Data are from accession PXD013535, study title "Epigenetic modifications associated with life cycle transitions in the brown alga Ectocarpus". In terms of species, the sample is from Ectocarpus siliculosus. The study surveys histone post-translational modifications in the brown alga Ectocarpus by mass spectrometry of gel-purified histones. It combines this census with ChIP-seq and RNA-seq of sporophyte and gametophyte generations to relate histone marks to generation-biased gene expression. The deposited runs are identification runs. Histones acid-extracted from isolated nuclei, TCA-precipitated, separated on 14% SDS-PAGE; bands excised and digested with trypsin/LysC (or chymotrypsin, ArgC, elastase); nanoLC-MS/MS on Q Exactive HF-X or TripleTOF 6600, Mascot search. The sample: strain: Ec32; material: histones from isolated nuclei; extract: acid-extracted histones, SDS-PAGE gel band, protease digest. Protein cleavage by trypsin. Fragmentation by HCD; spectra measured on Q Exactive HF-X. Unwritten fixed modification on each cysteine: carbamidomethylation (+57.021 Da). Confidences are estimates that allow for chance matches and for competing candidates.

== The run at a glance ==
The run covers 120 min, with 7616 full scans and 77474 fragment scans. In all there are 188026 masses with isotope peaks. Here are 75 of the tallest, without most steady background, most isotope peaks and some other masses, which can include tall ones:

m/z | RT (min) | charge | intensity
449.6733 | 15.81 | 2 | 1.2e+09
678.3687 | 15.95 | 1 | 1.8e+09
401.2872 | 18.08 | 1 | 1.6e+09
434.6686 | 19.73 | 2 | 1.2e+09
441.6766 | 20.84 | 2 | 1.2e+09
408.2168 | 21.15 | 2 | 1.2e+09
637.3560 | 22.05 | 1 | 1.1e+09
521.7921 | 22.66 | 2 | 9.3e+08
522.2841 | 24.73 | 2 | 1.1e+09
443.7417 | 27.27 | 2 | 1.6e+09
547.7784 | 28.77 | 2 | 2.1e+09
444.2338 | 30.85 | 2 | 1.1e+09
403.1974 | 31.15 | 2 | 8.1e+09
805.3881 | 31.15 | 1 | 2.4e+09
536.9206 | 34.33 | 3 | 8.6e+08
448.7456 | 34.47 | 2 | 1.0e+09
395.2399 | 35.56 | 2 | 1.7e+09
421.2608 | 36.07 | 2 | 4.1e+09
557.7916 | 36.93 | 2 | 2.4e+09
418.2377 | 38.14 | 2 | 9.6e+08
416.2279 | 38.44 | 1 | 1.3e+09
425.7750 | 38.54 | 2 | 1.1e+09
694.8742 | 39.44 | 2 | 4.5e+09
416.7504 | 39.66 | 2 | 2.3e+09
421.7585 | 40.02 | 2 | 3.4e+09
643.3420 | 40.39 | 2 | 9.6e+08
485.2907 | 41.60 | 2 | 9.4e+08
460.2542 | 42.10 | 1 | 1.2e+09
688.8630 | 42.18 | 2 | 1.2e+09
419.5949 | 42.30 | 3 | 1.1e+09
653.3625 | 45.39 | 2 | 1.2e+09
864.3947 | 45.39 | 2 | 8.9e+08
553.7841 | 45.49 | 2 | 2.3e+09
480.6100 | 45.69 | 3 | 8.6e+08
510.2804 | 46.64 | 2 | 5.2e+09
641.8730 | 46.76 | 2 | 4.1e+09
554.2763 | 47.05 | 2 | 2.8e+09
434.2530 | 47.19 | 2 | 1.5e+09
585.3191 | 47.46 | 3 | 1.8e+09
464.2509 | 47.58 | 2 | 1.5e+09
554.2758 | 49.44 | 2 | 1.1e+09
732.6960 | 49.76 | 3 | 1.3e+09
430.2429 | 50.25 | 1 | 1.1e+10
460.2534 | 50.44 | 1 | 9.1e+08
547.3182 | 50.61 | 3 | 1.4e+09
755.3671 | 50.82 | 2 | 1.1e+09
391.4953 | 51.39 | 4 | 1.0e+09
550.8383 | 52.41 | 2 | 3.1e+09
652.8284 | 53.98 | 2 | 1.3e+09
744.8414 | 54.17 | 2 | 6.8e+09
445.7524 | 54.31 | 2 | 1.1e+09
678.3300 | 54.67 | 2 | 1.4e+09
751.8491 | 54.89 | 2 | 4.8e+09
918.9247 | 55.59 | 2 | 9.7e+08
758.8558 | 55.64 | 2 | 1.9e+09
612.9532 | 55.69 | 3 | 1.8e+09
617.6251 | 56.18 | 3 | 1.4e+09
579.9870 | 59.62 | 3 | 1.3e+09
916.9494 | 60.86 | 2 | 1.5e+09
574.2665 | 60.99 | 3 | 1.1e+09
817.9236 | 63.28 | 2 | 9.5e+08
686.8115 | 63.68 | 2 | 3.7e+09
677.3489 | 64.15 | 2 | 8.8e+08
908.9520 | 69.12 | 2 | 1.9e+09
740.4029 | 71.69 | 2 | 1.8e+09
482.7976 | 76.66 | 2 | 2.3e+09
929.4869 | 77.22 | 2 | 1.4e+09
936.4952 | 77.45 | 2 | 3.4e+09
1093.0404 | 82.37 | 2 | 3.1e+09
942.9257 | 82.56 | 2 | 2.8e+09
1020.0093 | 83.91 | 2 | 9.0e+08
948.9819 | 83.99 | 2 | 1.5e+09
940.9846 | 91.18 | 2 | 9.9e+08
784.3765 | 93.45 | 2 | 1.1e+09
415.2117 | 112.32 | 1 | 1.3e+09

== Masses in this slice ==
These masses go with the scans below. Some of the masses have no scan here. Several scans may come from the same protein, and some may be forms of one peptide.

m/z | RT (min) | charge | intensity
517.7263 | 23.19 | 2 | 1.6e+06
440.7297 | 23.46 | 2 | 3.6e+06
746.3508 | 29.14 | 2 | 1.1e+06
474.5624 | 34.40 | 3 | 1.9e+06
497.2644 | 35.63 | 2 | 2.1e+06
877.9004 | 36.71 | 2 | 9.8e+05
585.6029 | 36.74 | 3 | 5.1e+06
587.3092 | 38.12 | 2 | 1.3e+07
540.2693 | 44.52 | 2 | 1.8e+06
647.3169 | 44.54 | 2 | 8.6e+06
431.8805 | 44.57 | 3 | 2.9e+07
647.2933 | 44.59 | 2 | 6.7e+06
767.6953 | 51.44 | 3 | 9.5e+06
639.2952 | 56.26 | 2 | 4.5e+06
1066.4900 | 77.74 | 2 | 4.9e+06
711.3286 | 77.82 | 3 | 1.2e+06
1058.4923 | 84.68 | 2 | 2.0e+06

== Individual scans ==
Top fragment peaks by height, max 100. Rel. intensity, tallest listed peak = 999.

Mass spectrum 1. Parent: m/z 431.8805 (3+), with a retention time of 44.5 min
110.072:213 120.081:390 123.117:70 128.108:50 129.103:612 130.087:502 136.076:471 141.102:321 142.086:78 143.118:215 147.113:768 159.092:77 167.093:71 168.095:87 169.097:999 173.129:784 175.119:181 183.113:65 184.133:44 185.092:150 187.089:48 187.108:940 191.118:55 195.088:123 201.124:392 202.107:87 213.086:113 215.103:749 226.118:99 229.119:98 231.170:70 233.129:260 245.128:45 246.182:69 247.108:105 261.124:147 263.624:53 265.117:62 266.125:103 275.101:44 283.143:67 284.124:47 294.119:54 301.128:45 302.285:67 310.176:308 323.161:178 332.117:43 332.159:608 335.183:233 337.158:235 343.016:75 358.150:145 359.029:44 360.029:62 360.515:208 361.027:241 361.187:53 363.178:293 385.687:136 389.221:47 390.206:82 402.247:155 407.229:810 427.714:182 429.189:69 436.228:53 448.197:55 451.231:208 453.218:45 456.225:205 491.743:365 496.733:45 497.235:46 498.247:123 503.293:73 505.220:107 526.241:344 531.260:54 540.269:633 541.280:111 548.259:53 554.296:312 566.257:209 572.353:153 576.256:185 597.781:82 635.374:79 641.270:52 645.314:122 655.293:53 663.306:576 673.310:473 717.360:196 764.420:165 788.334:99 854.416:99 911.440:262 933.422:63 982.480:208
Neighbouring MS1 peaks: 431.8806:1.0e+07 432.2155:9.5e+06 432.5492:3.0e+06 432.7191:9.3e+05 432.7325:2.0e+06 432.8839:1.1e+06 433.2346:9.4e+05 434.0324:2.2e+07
Candidates:
* VDPAGHYFPYK (99%)
From: Proteasome subunit alpha type (Esi_0188_0013, D7FPB2)
Peak identities: 147.11 -> y1, 310.18 -> y2, 407.23 -> y3, 554.30 -> y4, 717.36 -> y5, 854.42 -> y6, 427.71 -> y6^2, 911.44 -> y7, 456.23 -> y7^2, 982.48 -> y8, 491.74 -> y8^2, 540.27 -> y9^2, 360.52 -> y9^3, 597.78 -> y10^2, 215.10 -> b2, 129.10 -> y1-H2O, 130.09 -> y1-NH3, 389.22 -> y3-H2O, 390.21 -> y3-NH3, 187.11 -> a2, 226.12 -> internal-PAG, 266.13 -> internal-AGH, 284.12 -> internal-DPA, 358.15 -> internal-GHY, 363.18 -> internal-PAGH, 429.19 -> internal-AGHY, 448.20 -> internal-HYF, 505.22 -> internal-GHYF, 526.24 -> internal-PAGHY, 673.31 -> internal-PAGHYF, 110.07 -> imm H, 120.08 -> imm F, 136.08 -> imm Y

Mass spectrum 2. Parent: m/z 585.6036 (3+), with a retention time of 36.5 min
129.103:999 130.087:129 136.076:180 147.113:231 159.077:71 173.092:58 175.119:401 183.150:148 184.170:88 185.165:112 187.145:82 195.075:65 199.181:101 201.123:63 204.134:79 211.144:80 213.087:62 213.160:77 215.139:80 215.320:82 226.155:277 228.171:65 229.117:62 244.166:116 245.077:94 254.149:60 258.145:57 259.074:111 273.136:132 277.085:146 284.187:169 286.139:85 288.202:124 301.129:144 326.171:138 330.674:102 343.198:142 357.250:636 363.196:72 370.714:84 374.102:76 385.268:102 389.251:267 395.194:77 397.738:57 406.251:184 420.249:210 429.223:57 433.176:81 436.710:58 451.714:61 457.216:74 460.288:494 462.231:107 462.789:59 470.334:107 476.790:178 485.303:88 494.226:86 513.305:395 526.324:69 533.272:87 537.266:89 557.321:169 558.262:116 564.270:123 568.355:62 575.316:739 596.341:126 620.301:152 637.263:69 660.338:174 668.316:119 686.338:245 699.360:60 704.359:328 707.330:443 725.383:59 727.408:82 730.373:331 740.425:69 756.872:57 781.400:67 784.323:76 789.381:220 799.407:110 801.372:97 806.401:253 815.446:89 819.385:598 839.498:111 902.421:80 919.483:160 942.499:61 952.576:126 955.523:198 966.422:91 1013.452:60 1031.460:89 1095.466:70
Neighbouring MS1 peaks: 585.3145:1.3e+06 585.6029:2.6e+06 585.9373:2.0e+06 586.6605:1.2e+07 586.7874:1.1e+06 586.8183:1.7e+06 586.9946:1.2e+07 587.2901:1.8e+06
Candidates:
* KVDGLM[+15.9949]EM[+15.9949]DEDATIR (99%)
From: Proteasome subunit alpha type (Esi_0188_0013, D7FPB2)
Peak identities: 175.12 -> y1, 288.20 -> y2, 389.25 -> y3, 460.29 -> y4, 575.32 -> y5, 704.36 -> y6, 819.39 -> y7, 966.42 -> y8, 1095.47 -> y9, 228.17 -> b2, 343.20 -> b3, 513.31 -> b5, 660.34 -> b6, 330.67 -> b6^2, 789.38 -> b7, 395.19 -> b7^2, 801.37 -> y7-H2O, 902.42 -> y8-CH4SO, 1031.46 -> y9-CH4SO, 211.14 -> b2-NH3, 326.17 -> b3-NH3, 596.34 -> b6-CH4SO, 725.38 -> b7-CH4SO, 564.27 -> parent-CH4SO^3, 286.14 -> internal-DGL, 433.18 -> internal-DGLM[+15.9949]

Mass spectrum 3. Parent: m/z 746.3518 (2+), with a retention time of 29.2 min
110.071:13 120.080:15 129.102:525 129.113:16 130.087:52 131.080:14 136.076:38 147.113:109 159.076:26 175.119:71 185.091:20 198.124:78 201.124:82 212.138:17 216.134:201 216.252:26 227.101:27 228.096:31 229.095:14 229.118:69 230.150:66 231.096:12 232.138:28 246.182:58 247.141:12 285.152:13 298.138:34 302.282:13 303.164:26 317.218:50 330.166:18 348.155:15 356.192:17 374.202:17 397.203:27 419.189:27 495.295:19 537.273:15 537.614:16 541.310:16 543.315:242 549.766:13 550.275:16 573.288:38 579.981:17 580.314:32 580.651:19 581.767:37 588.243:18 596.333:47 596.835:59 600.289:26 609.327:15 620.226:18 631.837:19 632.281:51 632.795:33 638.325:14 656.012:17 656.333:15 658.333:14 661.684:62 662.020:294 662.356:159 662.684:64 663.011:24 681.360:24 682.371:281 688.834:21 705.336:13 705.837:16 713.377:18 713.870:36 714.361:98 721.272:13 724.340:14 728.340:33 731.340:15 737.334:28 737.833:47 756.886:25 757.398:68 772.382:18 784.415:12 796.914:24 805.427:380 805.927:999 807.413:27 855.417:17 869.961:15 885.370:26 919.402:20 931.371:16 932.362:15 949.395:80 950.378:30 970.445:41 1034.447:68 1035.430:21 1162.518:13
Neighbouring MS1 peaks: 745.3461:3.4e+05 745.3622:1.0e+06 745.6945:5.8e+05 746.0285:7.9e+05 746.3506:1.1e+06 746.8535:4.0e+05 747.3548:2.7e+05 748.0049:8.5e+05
Candidates:
* DLTKDM[+15.9949]NDPEAVK (99%)
From: Uncharacterized protein (Esi_0479_0011, D7G2I8)
Peak identities: 147.11 -> y1, 246.18 -> y2, 317.22 -> y3, 543.32 -> y5, 658.33 -> y6, 772.38 -> y7, 919.40 -> y8, 1034.45 -> y9, 1162.52 -> y10, 581.77 -> y10^2, 688.83 -> y12^2, 229.12 -> b2, 330.17 -> b3, 573.29 -> b5, 949.40 -> b8, 588.24 -> b10^2, 129.10 -> y1-H2O, 130.09 -> y1-NH3, 855.42 -> y8-CH4SO, 970.45 -> y9-CH4SO, 931.37 -> b8-H2O, 932.36 -> b8-NH3, 201.12 -> a2, 737.33 -> parent-H2O^2, 737.83 -> parent-NH3^2

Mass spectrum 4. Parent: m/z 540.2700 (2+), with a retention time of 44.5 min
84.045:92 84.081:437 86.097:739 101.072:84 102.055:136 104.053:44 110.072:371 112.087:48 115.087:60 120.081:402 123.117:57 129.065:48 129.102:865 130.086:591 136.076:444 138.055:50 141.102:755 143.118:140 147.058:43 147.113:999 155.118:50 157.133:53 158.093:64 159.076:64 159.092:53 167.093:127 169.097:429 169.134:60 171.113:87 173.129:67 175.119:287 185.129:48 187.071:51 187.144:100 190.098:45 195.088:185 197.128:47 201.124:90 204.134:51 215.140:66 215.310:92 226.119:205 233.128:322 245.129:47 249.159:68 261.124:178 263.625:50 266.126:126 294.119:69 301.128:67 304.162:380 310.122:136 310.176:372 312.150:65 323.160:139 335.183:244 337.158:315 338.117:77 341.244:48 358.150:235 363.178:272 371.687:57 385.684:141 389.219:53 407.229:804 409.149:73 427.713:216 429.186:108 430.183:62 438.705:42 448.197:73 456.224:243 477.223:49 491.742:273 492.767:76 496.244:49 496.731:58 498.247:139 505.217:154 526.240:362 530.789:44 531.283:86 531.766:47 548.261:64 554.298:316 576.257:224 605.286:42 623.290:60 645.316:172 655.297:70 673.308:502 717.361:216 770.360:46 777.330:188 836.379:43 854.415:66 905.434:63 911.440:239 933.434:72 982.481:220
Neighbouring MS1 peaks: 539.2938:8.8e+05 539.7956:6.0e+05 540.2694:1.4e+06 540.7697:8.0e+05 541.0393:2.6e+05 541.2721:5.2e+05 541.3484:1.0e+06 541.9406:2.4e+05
Relative to scan 1, the neutral mass is about 214.09 Da lighter. Shared peaks include that scan's y4, y5, y6, y6^2, y7, y7^2, y8 and y8^2.
Candidates:
* PAGHYFPYK (99%)
From: Proteasome subunit alpha type (Esi_0188_0013, D7FPB2)
Peak identities: 147.11 -> y1, 310.18 -> y2, 407.23 -> y3, 554.30 -> y4, 717.36 -> y5, 854.42 -> y6, 427.71 -> y6^2, 911.44 -> y7, 456.22 -> y7^2, 982.48 -> y8, 491.74 -> y8^2, 169.10 -> b2, 226.12 -> b3, 363.18 -> b4, 526.24 -> b5, 263.63 -> b5^2, 673.31 -> b6, 337.16 -> b6^2, 770.36 -> b7, 385.68 -> b7^2, 933.43 -> b8, 129.10 -> y1-H2O, 130.09 -> y1-NH3, 389.22 -> y3-H2O, 655.30 -> b6-H2O, 141.10 -> a2, 335.18 -> a4, 498.25 -> a5, 645.32 -> a6, 905.43 -> a8, 101.07 -> internal-AG-CO, 129.07 -> internal-AG, 167.09 -> internal-GH-CO, 195.09 -> internal-GH, 233.13 -> internal-PY-CO, 245.13 -> internal-FP, 261.12 -> internal-PY, 266.13 -> internal-AGH, 301.13 -> internal-HY, 358.15 -> internal-GHY, 429.19 -> internal-AGHY, 448.20 -> internal-HYF, 505.22 -> internal-GHYF, 84.08 -> imm K-NH3, 110.07 -> imm H, 120.08 -> imm F, 136.08 -> imm Y

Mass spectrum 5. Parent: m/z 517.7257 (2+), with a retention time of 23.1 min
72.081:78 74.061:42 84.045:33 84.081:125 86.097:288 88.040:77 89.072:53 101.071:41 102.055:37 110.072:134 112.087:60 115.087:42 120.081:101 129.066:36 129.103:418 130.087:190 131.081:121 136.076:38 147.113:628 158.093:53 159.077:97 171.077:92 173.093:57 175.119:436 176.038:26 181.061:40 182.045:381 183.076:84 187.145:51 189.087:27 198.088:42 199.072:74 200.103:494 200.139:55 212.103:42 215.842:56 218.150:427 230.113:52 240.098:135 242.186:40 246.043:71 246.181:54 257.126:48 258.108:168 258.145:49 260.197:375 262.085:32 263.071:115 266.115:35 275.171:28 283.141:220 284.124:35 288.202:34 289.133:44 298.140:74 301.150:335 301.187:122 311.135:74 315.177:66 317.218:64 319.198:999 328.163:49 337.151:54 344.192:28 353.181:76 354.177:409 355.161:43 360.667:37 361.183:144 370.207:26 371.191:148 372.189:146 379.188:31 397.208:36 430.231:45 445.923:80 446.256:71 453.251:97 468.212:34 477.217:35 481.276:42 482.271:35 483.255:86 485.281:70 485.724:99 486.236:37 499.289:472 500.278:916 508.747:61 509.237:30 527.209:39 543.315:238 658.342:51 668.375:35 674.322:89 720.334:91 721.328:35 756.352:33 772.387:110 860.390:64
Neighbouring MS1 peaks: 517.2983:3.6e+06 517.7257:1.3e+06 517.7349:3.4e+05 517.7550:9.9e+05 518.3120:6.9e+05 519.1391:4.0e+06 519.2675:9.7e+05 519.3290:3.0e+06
Against scan 3, the neutral mass is about 457.25 Da lighter. Shared peaks include scan 3's y1, y2, y3, y5, y6 and y7.
Candidates:
* DM[+15.9949]NDPEAVK (90%)
From: Uncharacterized protein (Esi_0479_0011, D7G2I8)
Peak identities: 147.11 -> y1, 246.18 -> y2, 317.22 -> y3, 543.32 -> y5, 658.34 -> y6, 772.39 -> y7, 263.07 -> b2, 129.10 -> y1-H2O, 130.09 -> y1-NH3, 199.07 -> b2-CH4SO, 88.04 -> a1, 72.08 -> imm V, 84.05 -> imm E-H2O, 84.08 -> imm K-NH3, 102.06 -> imm E

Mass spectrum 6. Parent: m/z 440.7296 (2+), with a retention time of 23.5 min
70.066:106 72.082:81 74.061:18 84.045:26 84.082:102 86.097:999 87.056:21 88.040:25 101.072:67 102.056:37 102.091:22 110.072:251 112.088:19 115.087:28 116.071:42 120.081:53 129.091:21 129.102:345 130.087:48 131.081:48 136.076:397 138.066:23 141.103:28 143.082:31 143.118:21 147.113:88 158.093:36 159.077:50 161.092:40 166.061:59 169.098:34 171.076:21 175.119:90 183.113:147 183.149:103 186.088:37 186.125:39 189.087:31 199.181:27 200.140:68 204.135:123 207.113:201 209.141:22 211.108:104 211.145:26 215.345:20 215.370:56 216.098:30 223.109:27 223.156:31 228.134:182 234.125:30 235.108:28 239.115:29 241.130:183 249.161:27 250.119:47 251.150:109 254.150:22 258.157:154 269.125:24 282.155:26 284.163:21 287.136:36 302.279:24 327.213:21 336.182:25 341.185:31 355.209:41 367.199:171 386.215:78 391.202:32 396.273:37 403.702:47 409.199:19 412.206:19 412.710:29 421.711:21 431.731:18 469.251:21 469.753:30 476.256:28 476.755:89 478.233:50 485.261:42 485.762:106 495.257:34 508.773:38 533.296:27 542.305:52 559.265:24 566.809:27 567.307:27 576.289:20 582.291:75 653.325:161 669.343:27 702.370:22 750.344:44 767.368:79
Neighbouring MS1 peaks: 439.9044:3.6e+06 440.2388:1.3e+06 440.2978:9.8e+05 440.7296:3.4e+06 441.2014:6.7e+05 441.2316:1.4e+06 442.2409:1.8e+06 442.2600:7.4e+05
Candidates:
* LNASQYGK (99%)
From: Uncharacterized protein (Esi_0479_0011, D7G2I8)
Peak identities: 147.11 -> y1, 204.14 -> y2, 367.20 -> y3, 495.26 -> y4, 582.29 -> y5, 653.33 -> y6, 767.37 -> y7, 228.13 -> b2, 129.10 -> y1-H2O, 130.09 -> y1-NH3, 186.13 -> y2-H2O, 478.23 -> y4-NH3, 750.34 -> y7-NH3, 211.11 -> b2-NH3, 200.14 -> a2, 269.13 -> internal-ASQ-H2O, 287.14 -> internal-ASQ, 84.05 -> imm Q-NH3, 84.08 -> imm K-NH3, 86.10 -> imm L/I, 87.06 -> imm N, 101.07 -> imm Q, 136.08 -> imm Y

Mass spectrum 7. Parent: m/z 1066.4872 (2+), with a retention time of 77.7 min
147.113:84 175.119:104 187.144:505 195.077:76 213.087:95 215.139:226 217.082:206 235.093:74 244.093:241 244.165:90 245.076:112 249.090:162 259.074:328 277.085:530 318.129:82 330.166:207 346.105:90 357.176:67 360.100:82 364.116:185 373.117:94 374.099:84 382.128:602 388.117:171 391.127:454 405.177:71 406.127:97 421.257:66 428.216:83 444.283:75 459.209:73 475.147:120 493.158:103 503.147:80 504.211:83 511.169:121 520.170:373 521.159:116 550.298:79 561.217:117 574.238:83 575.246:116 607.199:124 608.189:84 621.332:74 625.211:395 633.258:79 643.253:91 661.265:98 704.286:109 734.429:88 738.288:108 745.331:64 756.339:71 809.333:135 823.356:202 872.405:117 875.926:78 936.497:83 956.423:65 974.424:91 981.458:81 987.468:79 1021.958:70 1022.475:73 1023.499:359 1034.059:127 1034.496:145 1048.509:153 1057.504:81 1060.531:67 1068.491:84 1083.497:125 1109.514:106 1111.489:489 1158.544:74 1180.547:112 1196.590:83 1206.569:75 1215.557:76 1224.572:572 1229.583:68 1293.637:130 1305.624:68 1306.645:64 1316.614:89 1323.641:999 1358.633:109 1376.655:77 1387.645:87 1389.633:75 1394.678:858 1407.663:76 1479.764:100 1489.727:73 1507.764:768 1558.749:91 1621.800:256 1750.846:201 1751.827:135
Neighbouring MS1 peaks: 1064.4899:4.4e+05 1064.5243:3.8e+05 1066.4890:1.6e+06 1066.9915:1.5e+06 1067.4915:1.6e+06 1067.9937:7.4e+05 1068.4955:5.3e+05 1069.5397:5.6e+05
Candidates:
* TLDEDSIEAHLVAINEM[+15.9949]ES (99%)
From: Proteasome subunit alpha type (Esi_0188_0013, D7FPB2)
Peak identities: 235.09 -> y2, 382.13 -> y3, 511.17 -> y4, 625.21 -> y5, 738.29 -> y6, 809.33 -> y7, 1158.54 -> y10, 1229.58 -> y11, 1358.63 -> y12, 1558.75 -> y14, 215.14 -> b2, 330.17 -> b3, 459.21 -> b4, 574.24 -> b5, 661.27 -> b6, 974.42 -> b9, 1111.49 -> b10, 1224.57 -> b11, 1323.64 -> b12, 1394.68 -> b13, 1507.76 -> b14, 1621.80 -> b15, 1750.85 -> b16, 875.93 -> b16^2, 217.08 -> y2-H2O, 318.13 -> y3-CH4SO, 364.12 -> y3-H2O, 493.16 -> y4-H2O, 561.22 -> y5-CH4SO, 607.20 -> y5-H2O, 608.19 -> y5-NH3, 745.33 -> y7-CH4SO, 643.25 -> b6-H2O, 756.34 -> b7-H2O, 956.42 -> b9-H2O, 1206.57 -> b11-H2O, 1305.62 -> b12-H2O, 1376.66 -> b13-H2O, 187.14 -> a2, 1083.50 -> a10, 1479.76 -> a14, 244.09 -> internal-NE, 245.08 -> internal-DE, 249.09 -> internal-EM[+15.9949]-CO, 259.07 -> internal-EM[+15.9949]-H2O, 277.09 -> internal-EM[+15.9949], 357.18 -> internal-INE, 360.10 -> internal-DED, 373.12 -> internal-NEM[+15.9949]-H2O, 388.12 -> internal-EM[+15.9949]E-H2O, 391.13 -> internal-NEM[+15.9949], 406.13 -> internal-EM[+15.9949]E, 421.26 -> internal-AHLV, 428.22 -> internal-AINE, 504.21 -> internal-INEM[+15.9949], 520.17 -> internal-NEM[+15.9949]E

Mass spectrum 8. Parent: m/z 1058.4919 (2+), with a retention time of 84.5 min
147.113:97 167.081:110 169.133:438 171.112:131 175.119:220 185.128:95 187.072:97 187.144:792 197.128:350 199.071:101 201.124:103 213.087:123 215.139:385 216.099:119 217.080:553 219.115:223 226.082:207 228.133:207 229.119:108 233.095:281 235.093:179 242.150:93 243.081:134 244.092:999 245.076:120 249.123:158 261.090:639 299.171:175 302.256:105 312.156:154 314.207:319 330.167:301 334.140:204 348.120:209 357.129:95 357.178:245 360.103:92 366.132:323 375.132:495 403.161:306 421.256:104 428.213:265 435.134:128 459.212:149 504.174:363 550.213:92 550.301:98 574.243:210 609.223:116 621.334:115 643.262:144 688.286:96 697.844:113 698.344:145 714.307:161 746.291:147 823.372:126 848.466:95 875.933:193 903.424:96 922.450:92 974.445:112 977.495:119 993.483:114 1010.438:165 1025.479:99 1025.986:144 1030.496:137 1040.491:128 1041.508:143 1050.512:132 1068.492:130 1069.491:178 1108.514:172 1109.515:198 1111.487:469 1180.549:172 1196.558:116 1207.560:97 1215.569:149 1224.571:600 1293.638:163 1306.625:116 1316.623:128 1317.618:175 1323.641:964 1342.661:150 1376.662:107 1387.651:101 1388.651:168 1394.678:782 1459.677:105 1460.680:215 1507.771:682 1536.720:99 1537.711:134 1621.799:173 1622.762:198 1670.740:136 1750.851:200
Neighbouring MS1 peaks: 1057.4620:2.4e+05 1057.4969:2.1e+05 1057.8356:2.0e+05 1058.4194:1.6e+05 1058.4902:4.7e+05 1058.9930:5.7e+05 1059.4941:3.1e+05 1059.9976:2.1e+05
Against scan 7, this peptide measures about 15.99 Da lighter. The peaks in common include that scan's b11, b12, b13, b14, b15, b16, b16^2 and y2. Moved by the same mass: that scan's y3 to 366.13, y5 to 609.22.
Candidates:
* TLDEDSIEAHLVAINEMES (99%)
From: Proteasome subunit alpha type (Esi_0188_0013, D7FPB2)
Peak identities: 235.09 -> y2, 366.13 -> y3, 609.22 -> y5, 215.14 -> b2, 330.17 -> b3, 459.21 -> b4, 574.24 -> b5, 974.45 -> b9, 1111.49 -> b10, 1224.57 -> b11, 1323.64 -> b12, 1394.68 -> b13, 697.84 -> b13^2, 1507.77 -> b14, 1621.80 -> b15, 1750.85 -> b16, 875.93 -> b16^2, 217.08 -> y2-H2O, 348.12 -> y3-H2O, 1196.56 -> y11-NH3, 197.13 -> b2-H2O, 312.16 -> b3-H2O, 643.26 -> b6-H2O, 1376.66 -> b13-H2O, 187.14 -> a2, 299.17 -> internal-AIN, 357.18 -> internal-INE, 360.10 -> internal-DED, 375.13 -> internal-NEM, 421.26 -> internal-AHLV, 428.21 -> internal-AINE, 504.17 -> internal-NEME, 698.34 -> b13^2 iso1

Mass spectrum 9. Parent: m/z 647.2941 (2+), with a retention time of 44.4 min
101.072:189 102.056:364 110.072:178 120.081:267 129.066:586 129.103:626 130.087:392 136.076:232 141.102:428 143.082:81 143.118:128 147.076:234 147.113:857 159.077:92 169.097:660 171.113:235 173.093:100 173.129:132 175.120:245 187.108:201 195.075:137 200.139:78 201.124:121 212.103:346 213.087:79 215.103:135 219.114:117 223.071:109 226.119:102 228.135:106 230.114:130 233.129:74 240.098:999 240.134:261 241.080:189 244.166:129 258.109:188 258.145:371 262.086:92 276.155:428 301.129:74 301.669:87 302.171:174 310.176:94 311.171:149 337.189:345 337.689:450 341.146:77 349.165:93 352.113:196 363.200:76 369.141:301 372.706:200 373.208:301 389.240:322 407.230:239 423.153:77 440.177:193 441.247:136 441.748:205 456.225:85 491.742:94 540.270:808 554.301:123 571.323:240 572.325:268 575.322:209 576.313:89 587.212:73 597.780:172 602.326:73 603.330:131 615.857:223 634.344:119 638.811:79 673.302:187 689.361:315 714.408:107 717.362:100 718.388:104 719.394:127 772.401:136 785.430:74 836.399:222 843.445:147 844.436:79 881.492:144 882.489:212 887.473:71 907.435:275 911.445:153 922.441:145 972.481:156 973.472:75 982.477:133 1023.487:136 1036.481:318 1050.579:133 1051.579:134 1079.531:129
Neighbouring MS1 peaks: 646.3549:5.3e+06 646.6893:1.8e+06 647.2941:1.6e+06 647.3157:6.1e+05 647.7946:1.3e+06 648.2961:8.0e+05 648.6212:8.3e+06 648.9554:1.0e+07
Candidates:
* EQEAM[+15.9949]NWLEK (99%)
From: Proteasome subunit alpha type (Esi_0188_0013, D7FPB2)
Peak identities: 147.11 -> y1, 276.16 -> y2, 389.24 -> y3, 575.32 -> y4, 689.36 -> y5, 836.40 -> y6, 907.44 -> y7, 1036.48 -> y8, 258.11 -> b2, 129.10 -> y1-H2O, 130.09 -> y1-NH3, 258.15 -> y2-H2O, 772.40 -> y6-CH4SO, 972.48 -> y8-CH4SO, 240.10 -> b2-H2O, 241.08 -> b2-NH3, 369.14 -> b3-H2O, 440.18 -> b4-H2O, 587.21 -> b5-H2O, 102.06 -> a1, 230.11 -> a2, 101.07 -> imm Q

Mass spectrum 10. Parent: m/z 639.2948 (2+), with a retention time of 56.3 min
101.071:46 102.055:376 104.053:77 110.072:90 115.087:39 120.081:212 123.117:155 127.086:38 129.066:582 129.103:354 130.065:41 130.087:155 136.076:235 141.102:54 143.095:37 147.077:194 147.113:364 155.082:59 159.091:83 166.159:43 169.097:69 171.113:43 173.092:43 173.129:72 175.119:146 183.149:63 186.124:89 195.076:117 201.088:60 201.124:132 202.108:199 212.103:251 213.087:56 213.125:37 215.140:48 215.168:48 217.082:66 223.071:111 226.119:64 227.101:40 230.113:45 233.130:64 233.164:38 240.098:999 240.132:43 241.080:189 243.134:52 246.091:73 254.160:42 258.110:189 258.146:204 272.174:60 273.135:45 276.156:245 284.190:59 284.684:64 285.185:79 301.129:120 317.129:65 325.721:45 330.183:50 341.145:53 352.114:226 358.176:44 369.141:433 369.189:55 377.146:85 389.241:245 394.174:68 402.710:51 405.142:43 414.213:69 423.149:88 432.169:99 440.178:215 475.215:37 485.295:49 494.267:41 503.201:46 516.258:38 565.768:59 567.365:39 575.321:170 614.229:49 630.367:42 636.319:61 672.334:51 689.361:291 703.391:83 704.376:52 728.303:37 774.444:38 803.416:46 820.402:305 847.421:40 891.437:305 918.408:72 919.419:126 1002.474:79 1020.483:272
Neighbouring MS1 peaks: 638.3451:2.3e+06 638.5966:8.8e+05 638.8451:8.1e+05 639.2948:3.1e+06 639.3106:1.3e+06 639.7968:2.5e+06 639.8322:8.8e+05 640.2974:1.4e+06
Relative to scan 9, the neutral mass is about 16.00 Da lighter. The peaks in common include scan 9's b2, y1, y2, y3, y4 and y5. Shifted by that mass: scan 9's y6 to 820.40, y7 to 891.44, y8 to 1020.48.
Candidates:
* EQEAMNWLEK (99%)
From: Proteasome subunit alpha type (Esi_0188_0013, D7FPB2)
Peak identities: 147.11 -> y1, 276.16 -> y2, 389.24 -> y3, 575.32 -> y4, 689.36 -> y5, 820.40 -> y6, 891.44 -> y7, 1020.48 -> y8, 258.11 -> b2, 129.10 -> y1-H2O, 130.09 -> y1-NH3, 258.15 -> y2-H2O, 672.33 -> y5-NH3, 1002.47 -> y8-H2O, 565.77 -> y9-H2O^2, 240.10 -> b2-H2O, 241.08 -> b2-NH3, 369.14 -> b3-H2O, 440.18 -> b4-H2O, 102.06 -> a1, 230.11 -> a2, 173.09 -> internal-EA-CO, 201.09 -> internal-EA, 215.14 -> internal-LE-CO, 243.13 -> internal-LE, 246.09 -> internal-MN, 273.14 -> internal-NW-CO, 301.13 -> internal-NW, 317.13 -> internal-AMN, 414.21 -> internal-NWL, 432.17 -> internal-MNW, 101.07 -> imm Q, 104.05 -> imm M, 159.09 -> imm W

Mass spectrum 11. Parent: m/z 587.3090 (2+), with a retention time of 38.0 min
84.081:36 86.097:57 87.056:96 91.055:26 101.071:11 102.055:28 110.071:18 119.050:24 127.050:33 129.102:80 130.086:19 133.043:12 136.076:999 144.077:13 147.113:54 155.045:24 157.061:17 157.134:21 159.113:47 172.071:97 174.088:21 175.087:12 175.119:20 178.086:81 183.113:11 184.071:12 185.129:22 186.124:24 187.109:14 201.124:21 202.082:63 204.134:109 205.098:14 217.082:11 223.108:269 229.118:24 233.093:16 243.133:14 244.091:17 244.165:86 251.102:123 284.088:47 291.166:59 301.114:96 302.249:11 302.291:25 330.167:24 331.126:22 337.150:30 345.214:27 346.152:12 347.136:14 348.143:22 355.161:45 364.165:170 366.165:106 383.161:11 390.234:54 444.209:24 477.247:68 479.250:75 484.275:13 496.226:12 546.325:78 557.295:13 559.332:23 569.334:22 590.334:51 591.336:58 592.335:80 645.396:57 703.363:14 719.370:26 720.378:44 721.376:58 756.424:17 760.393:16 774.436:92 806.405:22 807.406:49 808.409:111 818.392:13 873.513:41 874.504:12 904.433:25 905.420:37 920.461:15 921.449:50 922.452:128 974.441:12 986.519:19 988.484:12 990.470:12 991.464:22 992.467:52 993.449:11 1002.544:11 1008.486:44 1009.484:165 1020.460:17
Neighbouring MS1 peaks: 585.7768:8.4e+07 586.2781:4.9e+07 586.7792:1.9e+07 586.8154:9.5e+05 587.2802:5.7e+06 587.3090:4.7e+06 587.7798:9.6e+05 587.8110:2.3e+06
Candidates:
* GNEVEVGVVSGK (99%)
From: Proteasome subunit alpha type (Esi_0188_0013, D7FPB2)
Peak identities: 147.11 -> y1, 204.13 -> y2, 291.17 -> y3, 390.23 -> y4, 546.33 -> y6, 645.40 -> y7, 774.44 -> y8, 873.51 -> y9, 1002.54 -> y10, 172.07 -> b2, 301.11 -> b3, 129.10 -> y1-H2O, 130.09 -> y1-NH3, 186.12 -> y2-H2O, 187.11 -> y2-NH3, 756.42 -> y8-H2O, 155.05 -> b2-NH3, 284.09 -> b3-NH3, 144.08 -> a2, 84.08 -> imm K-NH3, 87.06 -> imm N, 102.06 -> imm E
Probably mixed in: YSNSELLCGK (2+), giving 251.10 -> b2, 364.17 -> y3, 477.25 -> y4, 590.33 -> y5, 806.41 -> y7

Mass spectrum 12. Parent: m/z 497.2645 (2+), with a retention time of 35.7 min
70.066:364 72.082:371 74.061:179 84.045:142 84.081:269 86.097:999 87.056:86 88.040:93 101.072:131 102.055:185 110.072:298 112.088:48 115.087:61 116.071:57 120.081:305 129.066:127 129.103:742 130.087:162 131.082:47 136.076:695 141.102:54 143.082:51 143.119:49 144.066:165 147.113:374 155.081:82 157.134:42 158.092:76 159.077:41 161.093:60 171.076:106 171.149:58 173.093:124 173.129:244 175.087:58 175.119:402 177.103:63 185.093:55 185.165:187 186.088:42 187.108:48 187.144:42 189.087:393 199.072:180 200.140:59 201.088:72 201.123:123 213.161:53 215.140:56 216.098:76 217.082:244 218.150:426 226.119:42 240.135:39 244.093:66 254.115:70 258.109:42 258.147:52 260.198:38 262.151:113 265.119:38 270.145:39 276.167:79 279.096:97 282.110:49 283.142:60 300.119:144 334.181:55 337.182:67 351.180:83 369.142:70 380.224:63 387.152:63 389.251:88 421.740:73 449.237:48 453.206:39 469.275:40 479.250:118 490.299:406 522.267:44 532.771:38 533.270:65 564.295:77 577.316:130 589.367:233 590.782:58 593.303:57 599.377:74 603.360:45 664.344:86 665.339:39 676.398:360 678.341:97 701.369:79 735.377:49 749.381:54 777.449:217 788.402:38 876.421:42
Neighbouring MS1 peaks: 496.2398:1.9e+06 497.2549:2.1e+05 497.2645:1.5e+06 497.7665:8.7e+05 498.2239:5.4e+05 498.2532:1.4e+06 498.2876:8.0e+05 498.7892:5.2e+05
Candidates:
* DTTSVTLTR (99%)
From: Cytochrome P450 (CYP5163A1, D7G2E2)
Peak identities: 175.12 -> y1, 276.17 -> y2, 389.25 -> y3, 490.30 -> y4, 589.37 -> y5, 676.40 -> y6, 777.45 -> y7, 217.08 -> b2, 158.09 -> y1-NH3, 380.22 -> y7-H2O^2, 199.07 -> b2-H2O, 300.12 -> b3-H2O, 387.15 -> b4-H2O, 88.04 -> a1, 189.09 -> a2, 72.08 -> imm V, 74.06 -> imm T, 86.10 -> imm L/I, 112.09 -> imm R-NH3

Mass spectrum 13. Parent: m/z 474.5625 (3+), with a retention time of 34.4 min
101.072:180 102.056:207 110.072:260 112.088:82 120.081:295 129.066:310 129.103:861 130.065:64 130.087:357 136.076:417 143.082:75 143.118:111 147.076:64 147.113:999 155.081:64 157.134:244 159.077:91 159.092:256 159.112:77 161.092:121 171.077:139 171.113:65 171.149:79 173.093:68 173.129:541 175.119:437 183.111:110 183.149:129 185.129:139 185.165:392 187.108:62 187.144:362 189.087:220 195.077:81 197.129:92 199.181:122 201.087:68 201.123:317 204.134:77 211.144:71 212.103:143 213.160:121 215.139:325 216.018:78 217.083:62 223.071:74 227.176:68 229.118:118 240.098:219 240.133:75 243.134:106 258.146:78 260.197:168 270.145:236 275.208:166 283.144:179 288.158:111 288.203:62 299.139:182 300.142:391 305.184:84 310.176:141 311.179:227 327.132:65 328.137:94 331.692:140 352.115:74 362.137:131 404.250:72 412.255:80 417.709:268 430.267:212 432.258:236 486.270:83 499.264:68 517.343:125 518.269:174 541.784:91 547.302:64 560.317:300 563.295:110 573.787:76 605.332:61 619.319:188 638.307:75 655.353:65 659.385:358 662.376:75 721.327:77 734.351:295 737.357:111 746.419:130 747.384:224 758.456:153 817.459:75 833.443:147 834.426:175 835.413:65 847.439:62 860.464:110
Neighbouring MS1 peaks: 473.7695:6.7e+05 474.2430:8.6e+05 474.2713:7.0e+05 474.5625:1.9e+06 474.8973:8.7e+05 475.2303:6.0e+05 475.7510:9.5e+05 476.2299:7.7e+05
Compared with scan 9, this peptide measures about 128.09 Da heavier. Recurring here: scan 9's y1. Moved by the same mass: scan 9's y2 to 404.25 (y3 here), y5 to 817.46 (y6 here).
Candidates:
* EQEAM[+15.9949]NWLEKK (99%)
From: Proteasome subunit alpha type (Esi_0188_0013, D7FPB2)
Peak identities: 147.11 -> y1, 275.21 -> y2, 404.25 -> y3, 817.46 -> y6, 518.27 -> y8^2, 129.10 -> y1-H2O, 130.09 -> y1-NH3, 486.27 -> y8-CH4SO^2, 573.79 -> y9-H2O^2, 638.31 -> y10-NH3^2, 240.10 -> b2-H2O, 102.06 -> a1, 101.07 -> imm Q, 159.09 -> imm W
Probably mixed in: TSVVQGLSR (2+), giving 175.12 -> y1, 189.09 -> b2, 288.16 -> b3, 432.26 -> y4, 560.32 -> y5, 659.39 -> y6, 758.46 -> y7

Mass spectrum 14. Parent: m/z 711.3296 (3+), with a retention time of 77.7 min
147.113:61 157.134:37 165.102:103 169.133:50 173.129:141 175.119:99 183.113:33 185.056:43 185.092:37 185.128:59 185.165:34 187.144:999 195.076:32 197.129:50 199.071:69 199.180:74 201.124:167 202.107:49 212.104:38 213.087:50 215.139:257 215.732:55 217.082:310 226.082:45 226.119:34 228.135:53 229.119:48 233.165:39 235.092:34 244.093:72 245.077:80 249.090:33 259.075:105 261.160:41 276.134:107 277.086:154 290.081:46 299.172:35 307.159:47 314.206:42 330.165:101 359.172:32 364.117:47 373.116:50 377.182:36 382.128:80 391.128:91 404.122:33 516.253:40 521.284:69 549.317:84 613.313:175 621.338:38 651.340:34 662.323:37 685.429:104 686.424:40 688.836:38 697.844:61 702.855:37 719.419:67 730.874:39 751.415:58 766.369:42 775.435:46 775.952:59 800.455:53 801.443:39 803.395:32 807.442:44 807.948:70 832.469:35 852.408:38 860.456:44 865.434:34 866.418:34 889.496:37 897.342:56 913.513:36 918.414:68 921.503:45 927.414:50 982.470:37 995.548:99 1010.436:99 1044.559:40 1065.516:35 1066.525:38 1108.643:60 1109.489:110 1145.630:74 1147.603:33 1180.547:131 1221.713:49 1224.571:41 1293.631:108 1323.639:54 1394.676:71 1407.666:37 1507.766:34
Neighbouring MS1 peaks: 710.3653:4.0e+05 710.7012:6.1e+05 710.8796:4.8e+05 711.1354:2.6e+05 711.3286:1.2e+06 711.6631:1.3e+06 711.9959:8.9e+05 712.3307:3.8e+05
The same neutral mass as scan 7, at another charge and at about the same time. Shared peaks include scan 7's b2, b3, b11, b12, b13, b14, y2 and y3.
Candidates:
* TLDEDSIEAHLVAINEM[+15.9949]ES (90%)
From: Proteasome subunit alpha type (Esi_0188_0013, D7FPB2)
Peak identities: 235.09 -> y2, 382.13 -> y3, 215.14 -> b2, 330.17 -> b3, 1224.57 -> b11, 1323.64 -> b12, 662.32 -> b12^2, 1394.68 -> b13, 697.84 -> b13^2, 1507.77 -> b14, 217.08 -> y2-H2O, 364.12 -> y3-H2O, 197.13 -> b2-H2O, 688.84 -> b13-H2O^2, 187.14 -> a2, 299.17 -> internal-AIN, 373.12 -> internal-NEM[+15.9949]-H2O, 391.13 -> internal-NEM[+15.9949]

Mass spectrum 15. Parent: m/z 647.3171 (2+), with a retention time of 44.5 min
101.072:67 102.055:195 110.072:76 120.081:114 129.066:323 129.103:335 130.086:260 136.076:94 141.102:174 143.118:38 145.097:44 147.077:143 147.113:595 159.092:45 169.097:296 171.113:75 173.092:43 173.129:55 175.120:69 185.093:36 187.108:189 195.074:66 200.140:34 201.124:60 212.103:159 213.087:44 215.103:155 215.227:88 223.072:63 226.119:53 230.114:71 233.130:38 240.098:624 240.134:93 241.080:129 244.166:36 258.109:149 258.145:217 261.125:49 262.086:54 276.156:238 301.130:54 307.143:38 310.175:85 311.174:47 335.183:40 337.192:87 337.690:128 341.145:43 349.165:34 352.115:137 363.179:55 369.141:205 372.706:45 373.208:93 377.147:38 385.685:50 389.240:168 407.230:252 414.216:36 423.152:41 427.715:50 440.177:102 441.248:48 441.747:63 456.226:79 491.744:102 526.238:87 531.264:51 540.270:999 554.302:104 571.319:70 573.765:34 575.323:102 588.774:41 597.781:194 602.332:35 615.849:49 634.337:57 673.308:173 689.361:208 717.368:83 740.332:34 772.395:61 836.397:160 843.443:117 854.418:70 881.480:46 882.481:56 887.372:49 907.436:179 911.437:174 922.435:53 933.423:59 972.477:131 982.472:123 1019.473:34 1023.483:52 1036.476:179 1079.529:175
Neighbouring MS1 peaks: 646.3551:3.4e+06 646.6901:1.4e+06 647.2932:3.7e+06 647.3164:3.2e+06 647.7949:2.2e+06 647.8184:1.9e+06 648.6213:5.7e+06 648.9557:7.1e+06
The same neutral mass as scan 1, in a different charge state and at about the same time. The peaks in common include that scan's y6, y6^2, y7, y7^2, y8, y8^2, y9^2 and y10^2.
Candidates:
* VDPAGHYFPYK (99%)
From: Proteasome subunit alpha type (Esi_0188_0013, D7FPB2)
Peak identities: 147.11 -> y1, 310.18 -> y2, 407.23 -> y3, 554.30 -> y4, 717.37 -> y5, 854.42 -> y6, 427.72 -> y6^2, 911.44 -> y7, 456.23 -> y7^2, 982.47 -> y8, 491.74 -> y8^2, 1079.53 -> y9, 540.27 -> y9^2, 597.78 -> y10^2, 215.10 -> b2, 740.33 -> b7, 129.10 -> y1-H2O, 130.09 -> y1-NH3, 588.77 -> y10-H2O^2, 187.11 -> a2, 226.12 -> internal-PAG, 341.15 -> internal-DPAG, 363.18 -> internal-PAGH, 526.24 -> internal-PAGHY, 673.31 -> internal-PAGHYF, 110.07 -> imm H, 120.08 -> imm F, 136.08 -> imm Y

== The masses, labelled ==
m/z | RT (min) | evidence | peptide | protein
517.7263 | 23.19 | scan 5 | DM[+15.9949]NDPEAVK | Uncharacterized protein (D7G2I8)
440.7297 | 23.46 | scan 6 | LNASQYGK | Uncharacterized protein (D7G2I8)
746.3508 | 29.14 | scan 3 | DLTKDM[+15.9949]NDPEAVK | Uncharacterized protein (D7G2I8)
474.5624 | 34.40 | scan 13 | EQEAM[+15.9949]NWLEKK | Proteasome subunit alpha type (D7FPB2)
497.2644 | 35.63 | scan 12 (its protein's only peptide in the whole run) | DTTSVTLTR | Cytochrome P450 (D7G2E2) (rests on one peptide)
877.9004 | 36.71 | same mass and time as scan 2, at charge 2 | KVDGLM[+15.9949]EM[+15.9949]DEDATIR | Proteasome subunit alpha type (D7FPB2)
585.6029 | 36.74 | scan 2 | KVDGLM[+15.9949]EM[+15.9949]DEDATIR | Proteasome subunit alpha type (D7FPB2)
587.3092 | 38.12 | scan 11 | GNEVEVGVVSGK | Proteasome subunit alpha type (D7FPB2)
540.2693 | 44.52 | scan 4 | PAGHYFPYK | Proteasome subunit alpha type (D7FPB2)
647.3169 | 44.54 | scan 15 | VDPAGHYFPYK | Proteasome subunit alpha type (D7FPB2)
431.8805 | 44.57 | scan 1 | VDPAGHYFPYK | Proteasome subunit alpha type (D7FPB2)
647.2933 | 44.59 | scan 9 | EQEAM[+15.9949]NWLEK | Proteasome subunit alpha type (D7FPB2)
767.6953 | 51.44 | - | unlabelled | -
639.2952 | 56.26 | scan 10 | EQEAMNWLEK | Proteasome subunit alpha type (D7FPB2)
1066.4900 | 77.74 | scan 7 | TLDEDSIEAHLVAINEM[+15.9949]ES | Proteasome subunit alpha type (D7FPB2)
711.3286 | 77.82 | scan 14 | TLDEDSIEAHLVAINEM[+15.9949]ES | Proteasome subunit alpha type (D7FPB2)
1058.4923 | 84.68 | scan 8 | TLDEDSIEAHLVAINEMES | Proteasome subunit alpha type (D7FPB2)

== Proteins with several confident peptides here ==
- Scans 1, 2, 4, 7, 8, 9, 10, 11, 13, 14 and 15: 7 peptides of Proteasome subunit alpha type (Esi_0188_0013, D7FPB2). These scans cover residues 154-164, 172-196, 210-221 and 226-244 of its 244 residues.
- Scans 3, 5 and 6: 3 peptides of Uncharacterized protein (Esi_0479_0011, D7G2I8). These scans cover residues 25-32 and 37-49 of its 160 residues.